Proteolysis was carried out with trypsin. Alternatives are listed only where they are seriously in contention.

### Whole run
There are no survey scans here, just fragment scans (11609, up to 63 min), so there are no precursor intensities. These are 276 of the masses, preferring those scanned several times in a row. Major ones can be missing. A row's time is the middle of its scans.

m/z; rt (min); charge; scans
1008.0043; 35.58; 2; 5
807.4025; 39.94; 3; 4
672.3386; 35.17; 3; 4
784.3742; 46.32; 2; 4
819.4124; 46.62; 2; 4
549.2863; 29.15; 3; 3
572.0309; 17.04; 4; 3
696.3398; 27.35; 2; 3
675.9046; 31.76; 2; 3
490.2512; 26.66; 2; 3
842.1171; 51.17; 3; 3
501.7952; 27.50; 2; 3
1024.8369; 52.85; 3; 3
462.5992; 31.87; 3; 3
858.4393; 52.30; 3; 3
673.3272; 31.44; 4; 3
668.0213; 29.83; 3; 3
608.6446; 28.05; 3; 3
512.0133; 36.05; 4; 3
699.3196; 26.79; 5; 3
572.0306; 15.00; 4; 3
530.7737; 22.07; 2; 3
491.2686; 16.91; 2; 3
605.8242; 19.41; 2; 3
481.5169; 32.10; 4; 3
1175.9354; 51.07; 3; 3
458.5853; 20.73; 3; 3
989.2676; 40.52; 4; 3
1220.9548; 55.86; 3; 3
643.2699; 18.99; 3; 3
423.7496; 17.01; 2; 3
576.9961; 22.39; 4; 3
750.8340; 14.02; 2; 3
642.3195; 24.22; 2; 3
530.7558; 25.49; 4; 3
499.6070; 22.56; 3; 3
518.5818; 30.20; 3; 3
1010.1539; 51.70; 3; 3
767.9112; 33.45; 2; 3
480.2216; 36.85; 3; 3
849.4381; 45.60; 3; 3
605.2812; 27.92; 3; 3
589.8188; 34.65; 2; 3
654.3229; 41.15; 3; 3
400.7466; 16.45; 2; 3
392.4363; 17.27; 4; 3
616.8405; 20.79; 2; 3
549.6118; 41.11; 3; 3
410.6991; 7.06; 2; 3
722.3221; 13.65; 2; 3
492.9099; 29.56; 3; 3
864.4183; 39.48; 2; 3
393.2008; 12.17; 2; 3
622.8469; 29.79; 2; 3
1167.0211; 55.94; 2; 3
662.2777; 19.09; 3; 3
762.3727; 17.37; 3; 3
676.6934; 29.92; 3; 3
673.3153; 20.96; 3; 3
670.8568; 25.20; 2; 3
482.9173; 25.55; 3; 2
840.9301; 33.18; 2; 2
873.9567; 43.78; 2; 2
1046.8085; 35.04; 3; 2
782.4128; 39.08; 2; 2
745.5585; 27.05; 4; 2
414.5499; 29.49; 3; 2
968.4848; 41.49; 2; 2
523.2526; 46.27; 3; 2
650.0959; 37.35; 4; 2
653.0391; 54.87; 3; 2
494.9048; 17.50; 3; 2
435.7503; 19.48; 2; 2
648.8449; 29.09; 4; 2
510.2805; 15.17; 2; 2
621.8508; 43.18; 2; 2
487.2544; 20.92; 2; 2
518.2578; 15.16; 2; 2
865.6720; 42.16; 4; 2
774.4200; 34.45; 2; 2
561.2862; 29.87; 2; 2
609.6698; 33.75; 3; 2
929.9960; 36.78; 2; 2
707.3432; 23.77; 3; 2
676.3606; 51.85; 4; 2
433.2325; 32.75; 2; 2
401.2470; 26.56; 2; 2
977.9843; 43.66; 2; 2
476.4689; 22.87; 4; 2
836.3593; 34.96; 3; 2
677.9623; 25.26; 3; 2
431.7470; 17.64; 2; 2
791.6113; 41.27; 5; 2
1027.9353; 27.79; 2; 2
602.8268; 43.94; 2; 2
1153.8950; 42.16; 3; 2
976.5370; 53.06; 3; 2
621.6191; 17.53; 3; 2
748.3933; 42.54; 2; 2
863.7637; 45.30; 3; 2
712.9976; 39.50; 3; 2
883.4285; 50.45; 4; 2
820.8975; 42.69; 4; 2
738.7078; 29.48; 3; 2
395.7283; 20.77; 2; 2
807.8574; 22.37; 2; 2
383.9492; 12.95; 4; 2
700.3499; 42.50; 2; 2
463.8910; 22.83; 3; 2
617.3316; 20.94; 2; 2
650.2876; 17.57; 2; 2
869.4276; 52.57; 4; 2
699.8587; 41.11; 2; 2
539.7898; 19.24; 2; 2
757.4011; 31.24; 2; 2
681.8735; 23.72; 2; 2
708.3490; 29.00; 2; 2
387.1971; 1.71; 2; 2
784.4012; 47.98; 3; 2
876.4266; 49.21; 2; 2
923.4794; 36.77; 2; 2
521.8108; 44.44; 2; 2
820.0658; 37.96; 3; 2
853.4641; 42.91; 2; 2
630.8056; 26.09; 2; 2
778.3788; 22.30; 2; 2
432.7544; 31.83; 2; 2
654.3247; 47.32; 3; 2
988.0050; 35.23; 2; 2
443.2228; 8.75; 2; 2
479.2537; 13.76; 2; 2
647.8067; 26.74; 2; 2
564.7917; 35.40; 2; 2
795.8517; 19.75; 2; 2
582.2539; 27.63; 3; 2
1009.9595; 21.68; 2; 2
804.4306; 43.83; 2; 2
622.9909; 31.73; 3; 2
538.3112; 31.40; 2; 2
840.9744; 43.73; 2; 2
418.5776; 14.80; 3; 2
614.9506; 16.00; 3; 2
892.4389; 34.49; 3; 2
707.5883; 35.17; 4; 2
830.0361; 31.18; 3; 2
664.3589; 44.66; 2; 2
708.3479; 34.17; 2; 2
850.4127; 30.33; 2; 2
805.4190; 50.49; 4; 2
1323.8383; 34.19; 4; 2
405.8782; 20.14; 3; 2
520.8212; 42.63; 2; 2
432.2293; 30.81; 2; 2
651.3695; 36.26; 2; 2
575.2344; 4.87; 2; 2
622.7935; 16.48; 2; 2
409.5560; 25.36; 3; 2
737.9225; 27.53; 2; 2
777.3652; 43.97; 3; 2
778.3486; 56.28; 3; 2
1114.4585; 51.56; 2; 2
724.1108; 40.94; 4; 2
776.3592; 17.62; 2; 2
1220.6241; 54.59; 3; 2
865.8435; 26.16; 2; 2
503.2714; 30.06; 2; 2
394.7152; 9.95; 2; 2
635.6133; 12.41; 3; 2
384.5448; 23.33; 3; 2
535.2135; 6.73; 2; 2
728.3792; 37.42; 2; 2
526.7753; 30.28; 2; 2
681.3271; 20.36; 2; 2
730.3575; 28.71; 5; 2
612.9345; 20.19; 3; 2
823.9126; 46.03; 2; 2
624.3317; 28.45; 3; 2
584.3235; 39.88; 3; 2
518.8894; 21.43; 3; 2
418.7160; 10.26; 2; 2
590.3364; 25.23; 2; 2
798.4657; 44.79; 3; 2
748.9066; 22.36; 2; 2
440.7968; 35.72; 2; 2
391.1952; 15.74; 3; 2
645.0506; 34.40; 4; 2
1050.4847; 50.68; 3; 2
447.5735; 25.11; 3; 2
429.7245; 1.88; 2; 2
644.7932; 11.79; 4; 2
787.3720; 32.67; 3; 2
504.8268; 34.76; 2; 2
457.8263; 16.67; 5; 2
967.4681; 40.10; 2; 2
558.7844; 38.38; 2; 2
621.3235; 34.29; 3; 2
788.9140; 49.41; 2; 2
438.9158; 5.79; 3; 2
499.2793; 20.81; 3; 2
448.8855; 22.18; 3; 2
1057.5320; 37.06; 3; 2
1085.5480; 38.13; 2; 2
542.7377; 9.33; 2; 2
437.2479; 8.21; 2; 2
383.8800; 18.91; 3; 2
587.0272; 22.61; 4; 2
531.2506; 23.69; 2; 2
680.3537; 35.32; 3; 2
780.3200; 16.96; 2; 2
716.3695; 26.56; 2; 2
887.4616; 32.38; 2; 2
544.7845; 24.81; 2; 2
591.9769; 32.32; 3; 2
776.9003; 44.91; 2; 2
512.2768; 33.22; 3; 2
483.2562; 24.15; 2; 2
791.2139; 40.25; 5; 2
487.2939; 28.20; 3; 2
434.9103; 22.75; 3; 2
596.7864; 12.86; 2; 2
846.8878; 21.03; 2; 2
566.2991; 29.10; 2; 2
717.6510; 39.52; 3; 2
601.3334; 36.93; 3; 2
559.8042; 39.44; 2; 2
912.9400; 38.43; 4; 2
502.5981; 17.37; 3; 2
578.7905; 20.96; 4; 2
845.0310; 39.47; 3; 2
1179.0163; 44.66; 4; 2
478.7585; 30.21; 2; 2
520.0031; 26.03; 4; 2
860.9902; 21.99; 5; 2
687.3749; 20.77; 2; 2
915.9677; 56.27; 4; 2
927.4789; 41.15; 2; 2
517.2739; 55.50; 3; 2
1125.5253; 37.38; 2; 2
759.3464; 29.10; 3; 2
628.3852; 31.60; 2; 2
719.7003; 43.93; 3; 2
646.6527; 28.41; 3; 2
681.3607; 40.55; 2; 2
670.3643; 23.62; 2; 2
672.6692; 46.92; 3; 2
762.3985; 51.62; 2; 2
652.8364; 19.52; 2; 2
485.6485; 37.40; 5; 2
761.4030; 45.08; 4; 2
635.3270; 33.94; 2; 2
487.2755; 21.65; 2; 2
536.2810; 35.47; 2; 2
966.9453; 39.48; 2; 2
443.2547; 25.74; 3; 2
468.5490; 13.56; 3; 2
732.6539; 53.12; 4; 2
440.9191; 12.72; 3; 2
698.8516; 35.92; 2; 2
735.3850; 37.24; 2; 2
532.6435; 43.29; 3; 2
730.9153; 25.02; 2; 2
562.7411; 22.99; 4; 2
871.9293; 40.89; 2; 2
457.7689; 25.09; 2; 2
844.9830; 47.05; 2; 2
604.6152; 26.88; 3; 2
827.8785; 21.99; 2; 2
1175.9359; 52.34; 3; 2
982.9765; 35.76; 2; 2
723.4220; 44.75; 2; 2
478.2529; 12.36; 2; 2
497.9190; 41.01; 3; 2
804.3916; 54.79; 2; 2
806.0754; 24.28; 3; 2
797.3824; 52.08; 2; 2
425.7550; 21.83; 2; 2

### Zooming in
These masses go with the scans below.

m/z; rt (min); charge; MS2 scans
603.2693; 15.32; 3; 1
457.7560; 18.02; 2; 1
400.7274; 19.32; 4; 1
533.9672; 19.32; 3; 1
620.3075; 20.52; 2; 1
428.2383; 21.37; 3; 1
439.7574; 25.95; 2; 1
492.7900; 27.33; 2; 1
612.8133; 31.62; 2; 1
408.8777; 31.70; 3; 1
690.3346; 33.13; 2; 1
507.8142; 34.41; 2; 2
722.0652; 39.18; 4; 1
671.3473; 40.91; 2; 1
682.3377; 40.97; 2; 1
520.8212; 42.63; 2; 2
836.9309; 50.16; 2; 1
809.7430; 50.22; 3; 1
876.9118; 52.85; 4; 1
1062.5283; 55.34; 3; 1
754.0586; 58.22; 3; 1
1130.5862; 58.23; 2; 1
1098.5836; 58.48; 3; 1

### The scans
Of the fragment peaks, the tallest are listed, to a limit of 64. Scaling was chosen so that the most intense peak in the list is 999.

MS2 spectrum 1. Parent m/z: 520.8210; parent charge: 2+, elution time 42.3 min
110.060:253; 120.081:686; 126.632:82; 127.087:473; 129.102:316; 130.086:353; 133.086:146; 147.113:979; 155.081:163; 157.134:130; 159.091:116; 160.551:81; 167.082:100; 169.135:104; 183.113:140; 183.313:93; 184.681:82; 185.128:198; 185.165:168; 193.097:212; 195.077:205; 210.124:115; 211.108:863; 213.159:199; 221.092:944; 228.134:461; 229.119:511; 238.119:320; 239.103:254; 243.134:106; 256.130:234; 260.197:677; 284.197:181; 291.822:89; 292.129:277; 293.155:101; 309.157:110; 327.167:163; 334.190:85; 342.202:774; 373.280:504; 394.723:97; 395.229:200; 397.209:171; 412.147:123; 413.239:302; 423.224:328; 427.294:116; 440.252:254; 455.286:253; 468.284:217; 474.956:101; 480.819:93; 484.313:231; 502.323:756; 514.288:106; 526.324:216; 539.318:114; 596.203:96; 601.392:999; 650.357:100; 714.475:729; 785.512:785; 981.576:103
Matched peaks:
- y(1), 147.113
- y(2), 260.197
- y(3), 373.280
- y(4), 502.323
- y(5), 601.392
- y(6), 714.475
- y(7), 785.512
- b(1), 155.081
- b(2), 256.130
- b(3), 327.167
- b(4), 440.252
- b(5), 539.318
- y(1)-H2O, 129.102
- y(1)-NH3, 130.086
- y(4)-H2O, 484.313
- b(2)-H2O, 238.119
- b(2)-NH3, 239.103
- b(3)-H2O, 309.157
- b(4)-NH3, 423.224
- b(6)-H2O, 650.357
- a(1), 127.087
- a(2), 228.134
- int. AL-CO, 157.134
- int. AL, 185.128
- int. LV-CO, 185.165
- int. VE-H2O, 211.108
- int. LV, 213.159
- int. VE, 229.119
- int. EL, 243.134
- int. ALV, 284.197
- int. LVE, 342.202
- int. ALVE, 413.239
- int. LVEL, 455.286
Best candidate: [+26.0157]-QTALVELLK (90%)

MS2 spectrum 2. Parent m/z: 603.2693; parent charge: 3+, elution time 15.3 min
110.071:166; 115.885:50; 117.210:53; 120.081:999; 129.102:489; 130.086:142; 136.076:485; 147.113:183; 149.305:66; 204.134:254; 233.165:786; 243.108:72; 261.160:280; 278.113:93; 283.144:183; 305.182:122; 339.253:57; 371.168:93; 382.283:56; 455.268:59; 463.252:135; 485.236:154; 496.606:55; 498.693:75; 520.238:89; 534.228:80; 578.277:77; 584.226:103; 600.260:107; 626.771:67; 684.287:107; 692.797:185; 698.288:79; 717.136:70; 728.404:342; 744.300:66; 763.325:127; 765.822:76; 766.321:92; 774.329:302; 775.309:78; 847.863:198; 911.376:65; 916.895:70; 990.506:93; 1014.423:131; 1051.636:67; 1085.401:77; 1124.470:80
Matched peaks:
- y(1), 147.113
- y(2), 204.134
- y(3), 305.182
- y(5), 463.252
- y(6), 600.260
- y(7), 763.325
- y(9), 1014.423
- y(12)^2, 692.797
- y(13)^2, 774.329
- y(14)^2, 847.863
- b(2), 261.160
- y(1)-H2O, 129.102
- y(1)-NH3, 130.086
- y(10)-H2O, 1124.470
- y(11)-H2O^2, 626.771
- y(12)-NH3^2, 684.287
- y(13)-NH3^2, 765.822
- a(2), 233.165
- int. NQ, 243.108
- int. YN, 278.113
- int. NQQ, 371.168
- int. YNQQ, 534.228
- immonium H, 110.071
- immonium F, 120.081
- immonium Y, 136.076
- y(13)-NH3^2 isotope, 766.321
Best candidate: IFYNQQNHYDGTTGK and a sodium ion in place of a proton (+21.982 Da), position not fixed by the fragments (90%)

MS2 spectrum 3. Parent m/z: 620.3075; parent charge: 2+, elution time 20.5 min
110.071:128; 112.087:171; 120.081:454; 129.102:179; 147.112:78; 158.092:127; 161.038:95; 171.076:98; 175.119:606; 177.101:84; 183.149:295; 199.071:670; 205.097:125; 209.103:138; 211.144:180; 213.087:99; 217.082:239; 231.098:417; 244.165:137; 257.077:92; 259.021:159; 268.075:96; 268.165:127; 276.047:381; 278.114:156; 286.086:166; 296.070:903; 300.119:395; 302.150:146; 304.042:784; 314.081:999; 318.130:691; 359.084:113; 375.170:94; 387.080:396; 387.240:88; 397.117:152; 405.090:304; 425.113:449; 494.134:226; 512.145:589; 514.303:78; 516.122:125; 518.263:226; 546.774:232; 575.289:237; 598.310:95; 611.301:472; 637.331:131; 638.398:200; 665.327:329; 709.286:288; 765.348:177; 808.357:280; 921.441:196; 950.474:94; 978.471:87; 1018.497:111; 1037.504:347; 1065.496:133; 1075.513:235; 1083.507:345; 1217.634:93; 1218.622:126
Matched peaks:
- y(1), 175.119
- y(5), 575.289
- y(9)^2, 518.263
- y(10)^2, 546.774
- b(2), 205.097
- b(3), 302.150
- b(5), 514.303
- b(6), 665.327
- b(9), 978.471
- b(10), 1065.496
- y(1)-NH3, 158.092
- y(6)-NH3, 709.286
- y(7)-NH3, 808.357
- y(8)-NH3, 921.441
- y(9)-NH3, 1018.497
- y(10)-NH3, 1075.513
- a(2), 177.101
- a(6), 637.331
- a(9), 950.474
- a(10), 1037.504
- parent-H2O^2, 611.301
- int. GPL, 268.165
- immonium R-NH3, 112.087
- immonium F, 120.081
Best candidate: FGPLVEQGQSR, carrying a sodium ion in place of a proton (+21.982 Da) at an undetermined site (90%)

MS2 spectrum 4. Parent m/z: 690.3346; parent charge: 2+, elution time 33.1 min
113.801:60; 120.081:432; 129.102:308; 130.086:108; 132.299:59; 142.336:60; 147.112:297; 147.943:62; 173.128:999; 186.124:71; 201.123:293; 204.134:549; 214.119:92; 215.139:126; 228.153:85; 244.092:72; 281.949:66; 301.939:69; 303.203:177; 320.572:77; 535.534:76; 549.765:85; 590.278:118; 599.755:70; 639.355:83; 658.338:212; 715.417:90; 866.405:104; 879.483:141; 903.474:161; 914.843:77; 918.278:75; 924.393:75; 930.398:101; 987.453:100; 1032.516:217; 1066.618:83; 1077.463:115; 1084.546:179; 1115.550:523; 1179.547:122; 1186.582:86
Matched peaks:
- y(1), 147.112
- y(2), 204.134
- y(3), 303.203
- y(9), 1032.516
- y(10), 1179.547
- y(10)^2, 590.278
- b(2), 201.123
- b(8), 930.398
- b(9), 1077.463
- y(1)-H2O, 129.102
- y(1)-NH3, 130.086
- y(2)-H2O, 186.124
- y(10)-CH4SO, 1115.550
- b(8)-CH4SO, 866.405
- a(2), 173.128
- parent-CH4SO^2, 658.338
- immonium F, 120.081
Best candidate: TVM[+15.9949]ENFVAFVGK + a sodium ion in place of a proton (+21.982 Da) (site open) (90%)

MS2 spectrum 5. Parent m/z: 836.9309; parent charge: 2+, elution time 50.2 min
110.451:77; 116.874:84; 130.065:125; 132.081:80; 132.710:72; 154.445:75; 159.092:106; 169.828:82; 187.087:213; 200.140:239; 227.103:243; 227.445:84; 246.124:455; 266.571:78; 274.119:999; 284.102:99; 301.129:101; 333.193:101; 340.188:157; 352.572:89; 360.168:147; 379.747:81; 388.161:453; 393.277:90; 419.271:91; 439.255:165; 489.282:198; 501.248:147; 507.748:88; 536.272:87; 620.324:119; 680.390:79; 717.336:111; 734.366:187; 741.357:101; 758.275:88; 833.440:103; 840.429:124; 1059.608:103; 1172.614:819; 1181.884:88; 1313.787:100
Matched peaks:
- y(2), 333.193
- y(4), 489.282
- y(5), 620.324
- y(6), 734.366
- y(7), 833.440
- y(10), 1172.614
- b(2), 274.119
- b(3), 388.161
- b(4), 501.248
- b(7), 840.429
- y(6)-NH3, 717.336
- a(2), 246.124
- a(3), 360.168
- int. PE, 227.103
- int. WN, 301.129
- int. IPE, 340.188
- int. PELV, 439.255
- immonium W, 159.092
Best candidate: SWNIPELVNMGVWK (99%)

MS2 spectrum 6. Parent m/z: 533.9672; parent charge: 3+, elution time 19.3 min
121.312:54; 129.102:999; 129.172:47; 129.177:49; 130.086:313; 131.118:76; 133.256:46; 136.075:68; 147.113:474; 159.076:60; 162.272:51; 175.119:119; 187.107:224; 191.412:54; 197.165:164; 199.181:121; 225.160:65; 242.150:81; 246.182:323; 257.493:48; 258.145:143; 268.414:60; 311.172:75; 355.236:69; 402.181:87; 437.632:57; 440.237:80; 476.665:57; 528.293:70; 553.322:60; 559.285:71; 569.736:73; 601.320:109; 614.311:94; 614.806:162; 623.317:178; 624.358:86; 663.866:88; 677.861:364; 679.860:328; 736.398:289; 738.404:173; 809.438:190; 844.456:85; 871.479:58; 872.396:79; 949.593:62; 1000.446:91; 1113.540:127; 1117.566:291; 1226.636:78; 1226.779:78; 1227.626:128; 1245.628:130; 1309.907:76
Matched peaks:
- y(1), 147.113
- y(2), 246.182
- y(5), 601.320
- y(7), 844.456
- y(9), 1117.566
- y(9)^2, 559.285
- y(10), 1245.628
- y(10)^2, 623.317
- y(11)^2, 679.860
- y(12)^2, 736.398
- b(11)^2, 677.861
- y(1)-H2O, 129.102
- y(1)-NH3, 130.086
- y(10)-H2O, 1227.626
- y(10)-H2O^2, 614.311
- y(10)-NH3^2, 614.806
- b(2)-NH3, 225.160
- parent-NH3^3, 528.293
- int. LQ, 242.150
- int. LLQ, 355.236
- int. LQC[+57.0215], 402.181
Best candidate: KLLQC[+57.0215]LSRPEEVK (99%)

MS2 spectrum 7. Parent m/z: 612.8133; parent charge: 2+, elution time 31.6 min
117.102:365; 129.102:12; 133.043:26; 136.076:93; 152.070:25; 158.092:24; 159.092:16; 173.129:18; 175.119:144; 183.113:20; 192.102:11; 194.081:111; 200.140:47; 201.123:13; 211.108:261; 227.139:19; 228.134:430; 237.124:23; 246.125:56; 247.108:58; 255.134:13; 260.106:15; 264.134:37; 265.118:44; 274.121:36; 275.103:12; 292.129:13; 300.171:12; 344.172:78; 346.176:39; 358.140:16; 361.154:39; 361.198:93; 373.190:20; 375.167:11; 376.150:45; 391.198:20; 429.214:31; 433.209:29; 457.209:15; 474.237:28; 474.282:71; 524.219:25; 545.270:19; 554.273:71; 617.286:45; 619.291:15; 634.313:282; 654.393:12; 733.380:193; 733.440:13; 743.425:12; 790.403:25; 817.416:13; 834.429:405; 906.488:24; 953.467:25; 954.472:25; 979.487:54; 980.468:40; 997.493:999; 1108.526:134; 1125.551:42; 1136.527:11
Matched peaks:
- y(1), 175.119
- y(2), 361.198
- y(3), 474.282
- y(4), 634.313
- y(5), 733.380
- y(6), 834.429
- y(7), 997.493
- y(8), 1125.551
- b(2), 228.134
- b(3), 391.198
- y(1)-NH3, 158.092
- y(2)-NH3, 344.172
- y(4)-NH3, 617.286
- y(7)-H2O, 979.487
- y(7)-NH3, 980.468
- y(8)-NH3, 1108.526
- y(8)-H2O^2, 554.273
- b(2)-NH3, 211.108
- b(3)-H2O, 373.190
- b(4)-H2O, 474.237
- a(2), 200.140
- int. TV-CO, 173.129
- int. TV-H2O, 183.113
- int. TV, 201.123
- int. YT-CO, 237.124
- int. C[+57.0215]I-CO, 246.125
- int. YT-H2O, 247.108
- int. VC[+57.0215], 260.106
- int. QY-CO, 264.134
- int. YT, 265.118
- int. C[+57.0215]I, 274.121
- int. QY, 292.129
- int. IW, 300.171
- int. TVC[+57.0215], 361.154
- int. YTVC[+57.0215], 524.219
- immonium C(cam), 133.043
- immonium Y, 136.076
- immonium W, 159.092
Best candidate: VQYTVC[+57.0215]IWR (99%)

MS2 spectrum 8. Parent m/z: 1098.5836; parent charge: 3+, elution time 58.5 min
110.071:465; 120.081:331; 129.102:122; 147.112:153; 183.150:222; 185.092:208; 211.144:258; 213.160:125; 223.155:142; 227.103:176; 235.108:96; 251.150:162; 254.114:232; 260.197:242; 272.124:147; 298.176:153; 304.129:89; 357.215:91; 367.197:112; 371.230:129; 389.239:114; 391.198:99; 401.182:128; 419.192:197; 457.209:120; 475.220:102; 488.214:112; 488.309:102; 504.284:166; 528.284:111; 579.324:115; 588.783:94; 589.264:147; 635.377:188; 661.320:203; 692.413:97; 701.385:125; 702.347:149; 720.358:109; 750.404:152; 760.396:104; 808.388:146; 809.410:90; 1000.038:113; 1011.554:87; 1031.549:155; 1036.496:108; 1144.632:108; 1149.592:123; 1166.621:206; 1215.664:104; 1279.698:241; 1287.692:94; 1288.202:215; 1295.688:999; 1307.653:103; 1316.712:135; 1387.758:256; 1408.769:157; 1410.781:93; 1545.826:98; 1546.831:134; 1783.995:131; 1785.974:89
Matched peaks:
- y(1), 147.112
- y(2), 260.197
- y(3), 389.239
- y(4), 488.309
- y(5), 635.377
- y(6), 750.404
- y(11), 1295.688
- y(12), 1408.769
- y(13), 1545.826
- y(22)^2, 1287.692
- b(2), 211.144
- b(3), 298.176
- b(7), 720.358
- b(12), 1307.653
- b(18)^2, 1000.038
- y(1)-H2O, 129.102
- y(3)-H2O, 371.230
- b(4)-H2O, 367.197
- b(7)-H2O, 702.347
- a(2), 183.150
- int. PS, 185.092
- int. LH-CO, 223.155
- int. PE, 227.103
- int. SF, 235.108
- int. LH, 251.150
- int. PSS-H2O, 254.114
- int. PSS, 272.124
- int. PSSF, 419.192
- int. TPEF, 475.220
- int. PSFTID, 661.320
- int. PEFTIL, 701.385
- immonium H, 110.071
- immonium F, 120.081
- y(22)^2 isotope, 1288.202
- y(13) isotope, 1546.831
Best candidate: IPSSFSTPEFTILNTLHIPSFTIDFVEIK (90%)

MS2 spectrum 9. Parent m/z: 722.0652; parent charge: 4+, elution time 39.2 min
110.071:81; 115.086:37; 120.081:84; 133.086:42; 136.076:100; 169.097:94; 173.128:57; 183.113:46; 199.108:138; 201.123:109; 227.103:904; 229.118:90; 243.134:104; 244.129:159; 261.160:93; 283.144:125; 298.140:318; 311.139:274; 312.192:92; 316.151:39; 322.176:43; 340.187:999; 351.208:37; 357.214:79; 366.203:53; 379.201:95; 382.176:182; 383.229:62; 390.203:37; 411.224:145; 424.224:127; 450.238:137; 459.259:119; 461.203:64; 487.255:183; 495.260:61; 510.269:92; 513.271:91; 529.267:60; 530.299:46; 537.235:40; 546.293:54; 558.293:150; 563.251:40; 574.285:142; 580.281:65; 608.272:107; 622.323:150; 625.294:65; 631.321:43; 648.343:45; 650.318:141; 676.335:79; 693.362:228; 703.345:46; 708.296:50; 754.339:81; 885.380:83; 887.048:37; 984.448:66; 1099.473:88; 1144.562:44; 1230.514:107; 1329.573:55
Matched peaks:
- y(4), 510.269
- y(5), 625.294
- y(6), 754.339
- y(7), 885.380
- y(8), 984.448
- y(9), 1099.473
- y(10), 1230.514
- y(11), 1329.573
- b(2), 229.118
- b(3), 316.151
- y(5)-NH3, 608.272
- b(3)-H2O, 298.140
- b(4)-H2O, 411.224
- a(2), 201.123
- immonium H, 110.071
- immonium F, 120.081
Best candidate: IDSLMEN[+0.9840]DREQSHVMDVMEDSFTR (60%); alternatively IDSLMENDR[+0.9840]EQSHVMDVMEDSFTR (15%); alternatively IDSLMENDREQ[+0.9840]SHVMDVMEDSFTR (10%)

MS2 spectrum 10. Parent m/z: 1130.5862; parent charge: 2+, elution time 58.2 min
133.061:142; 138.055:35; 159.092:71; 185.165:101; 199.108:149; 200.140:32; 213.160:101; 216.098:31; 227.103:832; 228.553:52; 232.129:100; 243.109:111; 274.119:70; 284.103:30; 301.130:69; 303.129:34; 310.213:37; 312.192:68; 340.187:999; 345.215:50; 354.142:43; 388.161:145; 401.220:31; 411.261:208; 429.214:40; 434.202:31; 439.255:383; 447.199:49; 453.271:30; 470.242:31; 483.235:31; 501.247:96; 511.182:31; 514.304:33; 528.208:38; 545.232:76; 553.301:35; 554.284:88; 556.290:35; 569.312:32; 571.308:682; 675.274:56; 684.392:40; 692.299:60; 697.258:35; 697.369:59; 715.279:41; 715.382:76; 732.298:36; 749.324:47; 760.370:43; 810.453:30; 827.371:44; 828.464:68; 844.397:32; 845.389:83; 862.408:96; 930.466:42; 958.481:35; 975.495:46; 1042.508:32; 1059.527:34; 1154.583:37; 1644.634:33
Matched peaks:
- y(1), 133.061
- y(2), 232.129
- y(3), 345.215
- y(5), 571.308
- y(6), 684.392
- b(3), 303.129
- b(5), 545.232
- b(6), 692.299
- b(7), 749.324
- b(8), 862.408
- b(9), 975.495
- y(5)-H2O, 553.301
- y(5)-NH3, 554.284
- b(5)-NH3, 528.208
- b(6)-NH3, 675.274
- b(7)-NH3, 732.298
- b(8)-H2O, 844.397
- b(8)-NH3, 845.389
- b(10)-NH3, 1059.527
- int. IPE, 340.187
- int. SWN, 388.161
- int. PELV, 439.255
- int. NQFG, 447.199
- int. IPEL, 453.271
- int. LSWN, 501.247
- immonium W, 159.092
Best candidate: SSQNQFGILTLSWNIPELVN (99%)

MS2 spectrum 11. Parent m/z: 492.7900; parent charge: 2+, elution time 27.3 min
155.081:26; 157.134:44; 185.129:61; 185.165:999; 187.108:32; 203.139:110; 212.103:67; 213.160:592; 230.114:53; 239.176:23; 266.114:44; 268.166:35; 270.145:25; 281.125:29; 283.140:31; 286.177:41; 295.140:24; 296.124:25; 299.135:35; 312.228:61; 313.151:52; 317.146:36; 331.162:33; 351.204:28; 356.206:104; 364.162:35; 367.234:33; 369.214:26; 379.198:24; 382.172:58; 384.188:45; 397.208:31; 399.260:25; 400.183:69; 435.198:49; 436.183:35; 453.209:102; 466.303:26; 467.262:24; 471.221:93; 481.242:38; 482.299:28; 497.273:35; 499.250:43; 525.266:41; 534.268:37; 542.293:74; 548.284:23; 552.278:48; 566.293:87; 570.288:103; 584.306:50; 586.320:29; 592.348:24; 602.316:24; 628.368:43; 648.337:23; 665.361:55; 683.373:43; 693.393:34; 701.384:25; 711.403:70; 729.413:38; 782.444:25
Matched peaks: none
Best candidate: no peptide assigned

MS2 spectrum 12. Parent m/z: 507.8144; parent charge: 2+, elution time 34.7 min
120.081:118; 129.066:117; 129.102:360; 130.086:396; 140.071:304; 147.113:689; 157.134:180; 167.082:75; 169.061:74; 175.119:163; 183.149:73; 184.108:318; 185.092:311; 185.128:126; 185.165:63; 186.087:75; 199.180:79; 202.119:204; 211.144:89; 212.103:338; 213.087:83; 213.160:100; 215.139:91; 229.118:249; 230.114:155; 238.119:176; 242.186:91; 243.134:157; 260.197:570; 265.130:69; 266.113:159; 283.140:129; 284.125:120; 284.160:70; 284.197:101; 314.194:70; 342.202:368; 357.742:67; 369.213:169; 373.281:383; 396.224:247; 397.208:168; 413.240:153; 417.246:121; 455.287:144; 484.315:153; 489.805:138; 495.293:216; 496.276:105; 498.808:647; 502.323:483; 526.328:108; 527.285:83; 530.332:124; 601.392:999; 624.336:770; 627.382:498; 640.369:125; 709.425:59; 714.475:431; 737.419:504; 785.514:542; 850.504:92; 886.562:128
Against scan 1, the neutral mass is about 26.01 Da lighter. The peaks in common include that scan's y(1), y(2), y(3), y(4), y(5), y(6) and y(7). Shifted by that mass: that scan's b(2) to 230.114.
Matched peaks:
- y(1), 147.113
- y(2), 260.197
- y(3), 373.281
- y(4), 502.323
- y(5), 601.392
- y(6), 714.475
- y(6)^2, 357.742
- y(7), 785.514
- y(8), 886.562
- b(2), 230.114
- y(1)-H2O, 129.102
- y(1)-NH3, 130.086
- y(2)-H2O, 242.186
- y(4)-H2O, 484.315
- b(2)-H2O, 212.103
- b(2)-NH3, 213.087
- b(3)-H2O, 283.140
- b(3)-NH3, 284.125
- b(4)-H2O, 396.224
- b(4)-NH3, 397.208
- b(5)-H2O, 495.293
- b(5)-NH3, 496.276
- b(6)-H2O, 624.336
- b(7)-H2O, 737.419
- b(8)-H2O, 850.504
- a(2), 202.119
- parent-H2O^2, 498.808
- int. AL-CO, 157.134
- int. AL, 185.128
- int. LV-CO, 185.165
- int. LV, 213.160
- int. EL-CO, 215.139
- int. VE, 229.118
- int. EL, 243.134
- int. ALV, 284.197
- int. LVE, 342.202
- int. ALVE, 413.240
- int. LVEL, 455.287
Best candidate: QTALVELLK (99%)

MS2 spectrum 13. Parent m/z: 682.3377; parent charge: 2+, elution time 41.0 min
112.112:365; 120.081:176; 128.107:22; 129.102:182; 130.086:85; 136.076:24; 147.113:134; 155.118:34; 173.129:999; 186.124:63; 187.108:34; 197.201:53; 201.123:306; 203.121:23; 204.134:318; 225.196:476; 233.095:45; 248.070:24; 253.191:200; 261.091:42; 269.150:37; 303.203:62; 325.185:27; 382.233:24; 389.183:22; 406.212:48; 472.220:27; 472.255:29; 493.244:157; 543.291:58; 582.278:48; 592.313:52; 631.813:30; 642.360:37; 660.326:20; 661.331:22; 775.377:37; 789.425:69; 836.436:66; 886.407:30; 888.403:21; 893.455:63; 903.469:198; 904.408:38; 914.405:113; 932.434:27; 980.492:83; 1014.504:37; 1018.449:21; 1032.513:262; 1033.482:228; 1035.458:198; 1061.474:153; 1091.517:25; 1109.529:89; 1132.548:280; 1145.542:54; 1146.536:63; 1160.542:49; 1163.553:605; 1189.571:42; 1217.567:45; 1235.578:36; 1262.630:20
Matched peaks: none
Best candidate: no confident match

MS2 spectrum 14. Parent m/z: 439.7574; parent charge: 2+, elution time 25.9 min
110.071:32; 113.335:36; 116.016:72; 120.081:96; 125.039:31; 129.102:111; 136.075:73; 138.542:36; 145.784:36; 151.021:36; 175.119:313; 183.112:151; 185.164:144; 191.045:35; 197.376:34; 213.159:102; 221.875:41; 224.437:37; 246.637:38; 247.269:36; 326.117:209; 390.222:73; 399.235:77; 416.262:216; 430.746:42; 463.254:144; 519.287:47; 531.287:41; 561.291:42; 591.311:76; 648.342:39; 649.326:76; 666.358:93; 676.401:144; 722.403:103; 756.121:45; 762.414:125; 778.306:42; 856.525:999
Matched peaks:
- y(1), 175.119
- y(3), 416.262
- y(5), 666.358
- y(6)^2, 390.222
- b(2), 213.159
- b(4), 463.254
- b(5), 591.311
- y(3)-NH3, 399.235
- y(5)-H2O, 648.342
- y(5)-NH3, 649.326
- y(6)-NH3, 762.414
- a(2), 185.164
- parent-H2O^2, 430.746
Best candidate: VLLDQLR and a sodium ion in place of a proton (+21.982 Da), position not fixed by the fragments (90%)

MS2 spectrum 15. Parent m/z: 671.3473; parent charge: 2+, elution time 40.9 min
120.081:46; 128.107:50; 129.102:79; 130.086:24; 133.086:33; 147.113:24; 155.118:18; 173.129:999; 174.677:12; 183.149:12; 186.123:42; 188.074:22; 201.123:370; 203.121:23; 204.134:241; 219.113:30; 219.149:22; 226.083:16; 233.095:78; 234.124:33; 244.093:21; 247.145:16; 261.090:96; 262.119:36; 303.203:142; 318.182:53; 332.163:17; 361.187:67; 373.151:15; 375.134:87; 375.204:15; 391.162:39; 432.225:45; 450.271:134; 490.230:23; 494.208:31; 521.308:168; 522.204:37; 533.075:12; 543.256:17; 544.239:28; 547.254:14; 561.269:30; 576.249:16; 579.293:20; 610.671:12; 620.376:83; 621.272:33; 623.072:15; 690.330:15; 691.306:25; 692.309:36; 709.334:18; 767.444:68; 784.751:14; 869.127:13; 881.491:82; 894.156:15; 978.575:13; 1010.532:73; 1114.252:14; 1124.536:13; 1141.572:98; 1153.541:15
Relative to scan 4, the neutral mass is about 37.97 Da lighter. Shared peaks include that scan's b(2), y(1), y(2) and y(3). Shifted by that mass: that scan's y(10) to 1141.572.
Matched peaks:
- y(1), 147.113
- y(2), 204.134
- y(3), 303.203
- y(4), 450.271
- y(5), 521.308
- y(6), 620.376
- y(7), 767.444
- y(8), 881.491
- y(9), 1010.532
- y(10), 1141.572
- b(2), 201.123
- b(3), 332.163
- y(1)-H2O, 129.102
- y(1)-NH3, 130.086
- y(2)-H2O, 186.123
- y(10)-NH3, 1124.536
- a(2), 173.129
- int. AF, 219.113
- int. FV-CO, 219.149
- int. EN-H2O, 226.083
- int. ME-CO, 233.095
- int. NF-CO, 234.124
- int. EN, 244.093
- int. FV, 247.145
- int. ME, 261.090
- int. NF, 262.119
- int. FVA, 318.182
- int. NFV, 361.187
- int. ENF-H2O, 373.151
- int. MEN, 375.134
- int. AFVG, 375.204
- int. ENF, 391.162
- int. NFVA, 432.225
- int. ENFV, 490.230
- int. MENF, 522.204
- immonium F, 120.081
Best candidate: TVMENFVAFVGK (99%)

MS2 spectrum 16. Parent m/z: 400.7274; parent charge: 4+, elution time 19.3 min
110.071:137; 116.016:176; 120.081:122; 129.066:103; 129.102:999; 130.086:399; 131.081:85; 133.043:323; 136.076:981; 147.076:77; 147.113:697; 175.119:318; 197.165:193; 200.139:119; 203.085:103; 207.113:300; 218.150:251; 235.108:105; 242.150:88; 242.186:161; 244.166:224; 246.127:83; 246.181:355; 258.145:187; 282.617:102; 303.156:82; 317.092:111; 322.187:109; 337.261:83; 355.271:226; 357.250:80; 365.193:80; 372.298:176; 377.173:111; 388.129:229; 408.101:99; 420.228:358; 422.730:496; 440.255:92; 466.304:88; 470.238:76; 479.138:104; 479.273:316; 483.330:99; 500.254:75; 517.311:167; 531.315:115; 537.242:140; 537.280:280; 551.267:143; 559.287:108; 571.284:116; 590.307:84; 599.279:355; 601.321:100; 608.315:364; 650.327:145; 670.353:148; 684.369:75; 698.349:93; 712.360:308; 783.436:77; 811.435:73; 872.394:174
Same neutral mass as scan 6, at another charge and at about the same time. Shared peaks include that scan's y(1), y(2), y(5) and y(9)^2.
Matched peaks:
- y(1), 147.113
- y(2), 246.181
- y(5), 601.321
- y(7)^2, 422.730
- y(8)^2, 479.273
- y(9)^2, 559.287
- b(2), 242.186
- b(3), 355.271
- b(4), 483.330
- b(5)^2, 322.187
- y(1)-H2O, 129.102
- y(1)-NH3, 130.086
- b(3)-H2O, 337.261
- b(4)-NH3, 466.304
- int. SRPE, 470.238
- immonium C(cam), 133.043
Best candidate: KLLQC[+57.0215]LSRPEEVK (99%)

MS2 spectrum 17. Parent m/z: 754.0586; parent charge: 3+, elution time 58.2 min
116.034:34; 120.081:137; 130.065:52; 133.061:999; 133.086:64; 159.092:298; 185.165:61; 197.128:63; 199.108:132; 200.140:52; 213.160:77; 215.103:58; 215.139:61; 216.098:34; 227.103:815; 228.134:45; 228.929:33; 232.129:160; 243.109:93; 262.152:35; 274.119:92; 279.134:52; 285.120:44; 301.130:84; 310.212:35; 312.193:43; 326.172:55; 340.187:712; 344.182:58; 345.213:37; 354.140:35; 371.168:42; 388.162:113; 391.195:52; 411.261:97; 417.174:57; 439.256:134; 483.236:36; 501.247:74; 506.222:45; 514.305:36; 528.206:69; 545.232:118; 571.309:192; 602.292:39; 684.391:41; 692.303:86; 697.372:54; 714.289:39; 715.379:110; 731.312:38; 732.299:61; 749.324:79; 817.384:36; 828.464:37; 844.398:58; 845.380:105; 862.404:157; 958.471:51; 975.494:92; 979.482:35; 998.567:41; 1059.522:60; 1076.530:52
The same neutral mass as scan 10, in a different charge state and at about the same time. Recurring here: that scan's b(7), b(8), b(9), y(1), y(2), y(3), y(5) and y(6).
Matched peaks:
- y(1), 133.061
- y(2), 232.129
- y(3), 345.213
- y(5), 571.309
- y(6), 684.391
- b(4), 417.174
- b(5), 545.232
- b(6), 692.303
- b(7), 749.324
- b(8), 862.404
- b(9), 975.494
- b(10), 1076.530
- y(1)-NH3, 116.034
- y(2)-NH3, 215.103
- b(3)-H2O, 285.120
- b(5)-NH3, 528.206
- b(7)-H2O, 731.312
- b(7)-NH3, 732.299
- b(8)-H2O, 844.398
- b(8)-NH3, 845.380
- b(9)-NH3, 958.471
- b(10)-NH3, 1059.522
- int. LV-CO, 185.165
- int. LT-H2O, 197.128
- int. PE-CO, 199.108
- int. NI-CO, 200.140
- int. LV, 213.160
- int. LT, 215.139
- int. SQ, 216.098
- int. PE, 227.103
- int. NI, 228.134
- int. QN, 243.109
- int. SW, 274.119
- int. WN, 301.130
- int. IPE, 340.187
- int. QNQ, 371.168
- int. SWN, 388.162
- int. PELV, 439.256
- int. LSWN, 501.247
- immonium F, 120.081
- immonium W, 159.092
Best candidate: SSQNQFGILTLSWNIPELVN (99%)

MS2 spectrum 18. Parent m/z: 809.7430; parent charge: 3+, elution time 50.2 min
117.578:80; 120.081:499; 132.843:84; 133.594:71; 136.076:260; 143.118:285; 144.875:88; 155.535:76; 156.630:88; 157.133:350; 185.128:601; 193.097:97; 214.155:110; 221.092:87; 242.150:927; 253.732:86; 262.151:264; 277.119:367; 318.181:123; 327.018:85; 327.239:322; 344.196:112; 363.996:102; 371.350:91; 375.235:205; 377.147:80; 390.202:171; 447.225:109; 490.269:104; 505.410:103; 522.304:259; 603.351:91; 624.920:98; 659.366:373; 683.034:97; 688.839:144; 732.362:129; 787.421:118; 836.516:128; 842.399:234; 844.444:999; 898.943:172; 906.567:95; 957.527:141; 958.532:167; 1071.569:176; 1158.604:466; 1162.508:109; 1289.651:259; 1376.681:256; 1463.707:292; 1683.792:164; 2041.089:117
Matched peaks:
- y(2), 262.151
- y(3), 375.235
- y(4), 522.304
- y(5), 659.366
- y(6), 787.421
- y(7), 844.444
- y(8), 957.527
- y(9), 1071.569
- y(10), 1158.604
- y(11), 1289.651
- y(12), 1376.681
- y(12)^2, 688.839
- y(13), 1463.707
- y(13)^2, 732.362
- y(15), 1683.792
- y(15)^2, 842.399
- y(16)^2, 898.943
- b(2), 185.128
- b(3), 242.150
- a(2), 157.133
- a(3), 214.155
- int. GY-CO, 193.097
- int. GY, 221.092
- int. FE, 277.119
- int. GIF, 318.181
- int. IFE, 390.202
- int. GIFE, 447.225
- immonium F, 120.081
- immonium Y, 136.076
- y(8) isotope, 958.532
Best candidate: IAGIFELGYSSMSNIGQHFISR (99%)

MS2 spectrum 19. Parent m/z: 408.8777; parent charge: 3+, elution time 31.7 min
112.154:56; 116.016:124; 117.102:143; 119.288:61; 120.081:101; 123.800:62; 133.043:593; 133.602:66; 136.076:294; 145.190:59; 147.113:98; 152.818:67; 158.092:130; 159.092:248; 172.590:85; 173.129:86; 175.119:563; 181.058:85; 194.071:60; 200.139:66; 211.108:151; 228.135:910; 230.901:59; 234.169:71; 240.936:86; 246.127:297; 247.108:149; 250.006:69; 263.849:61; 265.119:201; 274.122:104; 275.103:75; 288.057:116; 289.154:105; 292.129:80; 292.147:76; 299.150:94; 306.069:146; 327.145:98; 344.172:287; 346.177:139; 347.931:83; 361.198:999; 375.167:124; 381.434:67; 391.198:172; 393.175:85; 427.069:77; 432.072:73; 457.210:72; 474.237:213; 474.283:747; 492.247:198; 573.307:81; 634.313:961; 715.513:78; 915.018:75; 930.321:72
Same neutral mass as scan 7, at another charge and at about the same time. Shared peaks include scan 7's b(2), b(3), y(1), y(2), y(3) and y(4).
Matched peaks:
- y(1), 175.119
- y(2), 361.198
- y(3), 474.283
- y(4), 634.313
- b(2), 228.135
- b(3), 391.198
- b(4), 492.247
- y(1)-NH3, 158.092
- y(2)-NH3, 344.172
- y(2)-NH3^2, 172.590
- b(2)-NH3, 211.108
- b(4)-H2O, 474.237
- b(5)-H2O, 573.307
- a(2), 200.139
- int. C[+57.0215]I-CO, 246.127
- int. YT-H2O, 247.108
- int. YT, 265.119
- int. C[+57.0215]I, 274.122
- int. QY, 292.129
- int. QYT-H2O, 375.167
- int. QYT, 393.175
- immonium C(cam), 133.043
- immonium Y, 136.076
- immonium W, 159.092
Best candidate: VQYTVC[+57.0215]IWR (99%)

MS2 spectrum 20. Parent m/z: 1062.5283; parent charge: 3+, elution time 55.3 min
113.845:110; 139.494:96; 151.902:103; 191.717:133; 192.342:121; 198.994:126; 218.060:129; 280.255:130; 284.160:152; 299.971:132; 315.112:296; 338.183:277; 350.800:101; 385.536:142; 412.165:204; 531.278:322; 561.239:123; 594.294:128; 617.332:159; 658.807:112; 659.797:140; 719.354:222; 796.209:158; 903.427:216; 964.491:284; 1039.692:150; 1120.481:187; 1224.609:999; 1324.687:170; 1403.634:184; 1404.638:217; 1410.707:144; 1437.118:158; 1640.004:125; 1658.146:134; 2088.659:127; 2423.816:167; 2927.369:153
Matched peaks:
- y(2), 338.183
- y(8), 964.491
- y(9)^2, 531.278
- y(10), 1224.609
- y(12), 1410.707
- b(2), 218.060
- b(3), 315.112
- b(4), 412.165
- b(7), 719.354
- b(11), 1120.481
- b(14)-H2O, 1403.634
- int. PPPPID, 617.332
- b(14)-H2O isotope, 1404.638
Best candidate: C[+57.0215]GPPPPIDNGDITSLLQSVYPPGMIVEYR (90%)

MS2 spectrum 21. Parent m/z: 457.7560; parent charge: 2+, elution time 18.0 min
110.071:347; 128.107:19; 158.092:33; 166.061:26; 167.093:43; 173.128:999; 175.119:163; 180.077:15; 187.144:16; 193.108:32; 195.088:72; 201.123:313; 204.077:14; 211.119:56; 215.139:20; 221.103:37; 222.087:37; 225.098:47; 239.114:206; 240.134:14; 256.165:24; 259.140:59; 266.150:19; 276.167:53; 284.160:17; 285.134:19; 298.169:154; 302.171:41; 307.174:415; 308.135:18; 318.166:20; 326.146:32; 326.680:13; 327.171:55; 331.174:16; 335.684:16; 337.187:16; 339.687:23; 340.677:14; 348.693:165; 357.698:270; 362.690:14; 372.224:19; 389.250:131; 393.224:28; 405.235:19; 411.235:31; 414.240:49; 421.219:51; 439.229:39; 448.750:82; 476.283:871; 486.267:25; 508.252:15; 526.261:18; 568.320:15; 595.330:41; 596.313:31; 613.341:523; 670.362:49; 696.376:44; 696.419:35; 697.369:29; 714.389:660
Matched peaks:
- y(1), 175.119
- y(2), 276.167
- y(3), 389.250
- y(4), 476.283
- y(5), 613.341
- y(5)^2, 307.174
- y(6), 714.389
- y(6)^2, 357.698
- y(7)^2, 414.240
- b(2), 201.123
- b(3), 302.171
- b(4), 439.229
- b(5), 526.261
- y(1)-NH3, 158.092
- y(2)-NH3, 259.140
- y(3)-NH3, 372.224
- y(5)-H2O, 595.330
- y(5)-NH3, 596.313
- y(5)-H2O^2, 298.169
- y(6)-H2O, 696.376
- y(6)-NH3, 697.369
- y(6)-H2O^2, 348.693
- y(7)-H2O^2, 405.235
- b(3)-H2O, 284.160
- b(4)-H2O, 421.219
- b(5)-H2O, 508.252
- a(2), 173.128
- a(4), 411.235
- parent-H2O^2, 448.750
- int. LT-CO, 187.144
- int. TH-CO, 211.119
- int. LT, 215.139
- int. TH-H2O, 221.103
- int. HS, 225.098
- int. TH, 239.114
- int. THS-H2O, 308.135
- int. THS, 326.146
- immonium H, 110.071
Best candidate: SLTHSLTR (99%)

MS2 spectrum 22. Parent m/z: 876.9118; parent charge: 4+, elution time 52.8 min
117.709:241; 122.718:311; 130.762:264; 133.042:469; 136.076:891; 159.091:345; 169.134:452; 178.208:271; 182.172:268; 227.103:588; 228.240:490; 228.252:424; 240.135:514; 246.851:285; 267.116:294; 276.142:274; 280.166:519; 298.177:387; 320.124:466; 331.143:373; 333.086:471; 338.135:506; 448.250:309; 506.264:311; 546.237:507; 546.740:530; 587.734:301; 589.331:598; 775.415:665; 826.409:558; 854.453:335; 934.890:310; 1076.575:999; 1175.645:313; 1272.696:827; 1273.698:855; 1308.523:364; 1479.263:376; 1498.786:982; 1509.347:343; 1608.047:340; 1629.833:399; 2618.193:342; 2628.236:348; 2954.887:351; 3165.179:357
Matched peaks:
- y(6), 589.331
- y(7), 775.415
- y(10), 1076.575
- y(11), 1175.645
- y(12), 1272.696
- y(14), 1498.786
- y(15), 1629.833
- b(3), 333.086
- b(13)-H2O, 1308.523
- a(1), 133.042
- int. PVT-H2O, 280.166
- int. PVT, 298.177
- int. SSY-H2O, 320.124
- int. LGC[+57.0215], 331.143
- int. SSY, 338.135
- immonium Y, 136.076
- immonium W, 159.091
- y(12) isotope, 1273.698
Best candidate: C[+57.0215]GDTSSSTVTLGC[+57.0215]LVSSYMPEPVTVTWNSGALK (90%)

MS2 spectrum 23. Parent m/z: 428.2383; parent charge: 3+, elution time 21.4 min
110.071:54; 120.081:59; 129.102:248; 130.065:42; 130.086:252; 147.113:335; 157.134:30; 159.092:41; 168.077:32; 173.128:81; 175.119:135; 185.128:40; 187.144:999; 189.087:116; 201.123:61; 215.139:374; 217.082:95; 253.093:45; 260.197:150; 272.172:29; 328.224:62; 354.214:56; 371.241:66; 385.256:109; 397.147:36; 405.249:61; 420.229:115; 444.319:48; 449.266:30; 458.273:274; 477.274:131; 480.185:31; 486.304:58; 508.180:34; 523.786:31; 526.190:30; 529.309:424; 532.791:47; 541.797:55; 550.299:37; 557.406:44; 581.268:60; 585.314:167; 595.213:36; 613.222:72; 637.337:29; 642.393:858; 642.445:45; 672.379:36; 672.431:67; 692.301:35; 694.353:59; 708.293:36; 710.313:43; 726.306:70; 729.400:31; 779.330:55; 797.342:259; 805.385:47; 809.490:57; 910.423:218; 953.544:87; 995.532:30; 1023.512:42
Matched peaks:
- y(1), 147.113
- y(2), 260.197
- y(3)^2, 187.144
- y(4), 444.319
- y(5), 557.406
- y(6), 672.431
- y(7), 809.490
- y(7)^2, 405.249
- y(9), 953.544
- y(9)^2, 477.274
- y(10)^2, 541.797
- y(11)^2, 585.314
- b(2), 201.123
- b(7), 726.306
- b(9), 910.423
- b(10), 1023.512
- y(1)-H2O, 129.102
- y(1)-NH3, 130.086
- y(10)-H2O^2, 532.791
- b(7)-H2O, 708.293
- a(2), 173.128
- int. IA-CO, 157.134
- int. IA, 185.128
- int. SE-CO, 189.087
- int. SE, 217.082
- int. HD, 253.093
- int. GSHD, 397.147
- immonium H, 110.071
Best candidate: ISEGSHDIALIK (99%)

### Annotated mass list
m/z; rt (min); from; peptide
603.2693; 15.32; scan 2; IFYNQQNHYDGTTGK, carrying a sodium ion in place of a proton (+21.982 Da) at an undetermined site
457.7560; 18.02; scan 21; SLTHSLTR
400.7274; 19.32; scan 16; KLLQC[+57.0215]LSRPEEVK
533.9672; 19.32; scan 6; KLLQC[+57.0215]LSRPEEVK
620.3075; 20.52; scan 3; FGPLVEQGQSR and a sodium ion in place of a proton (+21.982 Da), position not fixed by the fragments
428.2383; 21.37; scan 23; ISEGSHDIALIK
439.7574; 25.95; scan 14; VLLDQLR with a sodium ion in place of a proton (+21.982 Da) (unlocalised)
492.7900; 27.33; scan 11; unknown
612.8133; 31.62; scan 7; VQYTVC[+57.0215]IWR
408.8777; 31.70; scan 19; VQYTVC[+57.0215]IWR
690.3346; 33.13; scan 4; TVM[+15.9949]ENFVAFVGK with a sodium ion in place of a proton (+21.982 Da); the site is not settled
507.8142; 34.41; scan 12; QTALVELLK
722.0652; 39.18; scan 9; IDSLMEN[+0.9840]DREQSHVMDVMEDSFTR (site uncertain)
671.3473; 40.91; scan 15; TVMENFVAFVGK
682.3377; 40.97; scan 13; unknown
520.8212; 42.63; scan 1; [+26.0157]-QTALVELLK
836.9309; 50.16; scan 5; SWNIPELVNMGVWK
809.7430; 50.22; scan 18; IAGIFELGYSSMSNIGQHFISR
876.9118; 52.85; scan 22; C[+57.0215]GDTSSSTVTLGC[+57.0215]LVSSYMPEPVTVTWNSGALK
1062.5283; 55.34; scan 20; C[+57.0215]GPPPPIDNGDITSLLQSVYPPGMIVEYR
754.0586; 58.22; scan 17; SSQNQFGILTLSWNIPELVN
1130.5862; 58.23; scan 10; SSQNQFGILTLSWNIPELVN
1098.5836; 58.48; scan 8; IPSSFSTPEFTILNTLHIPSFTIDFVEIK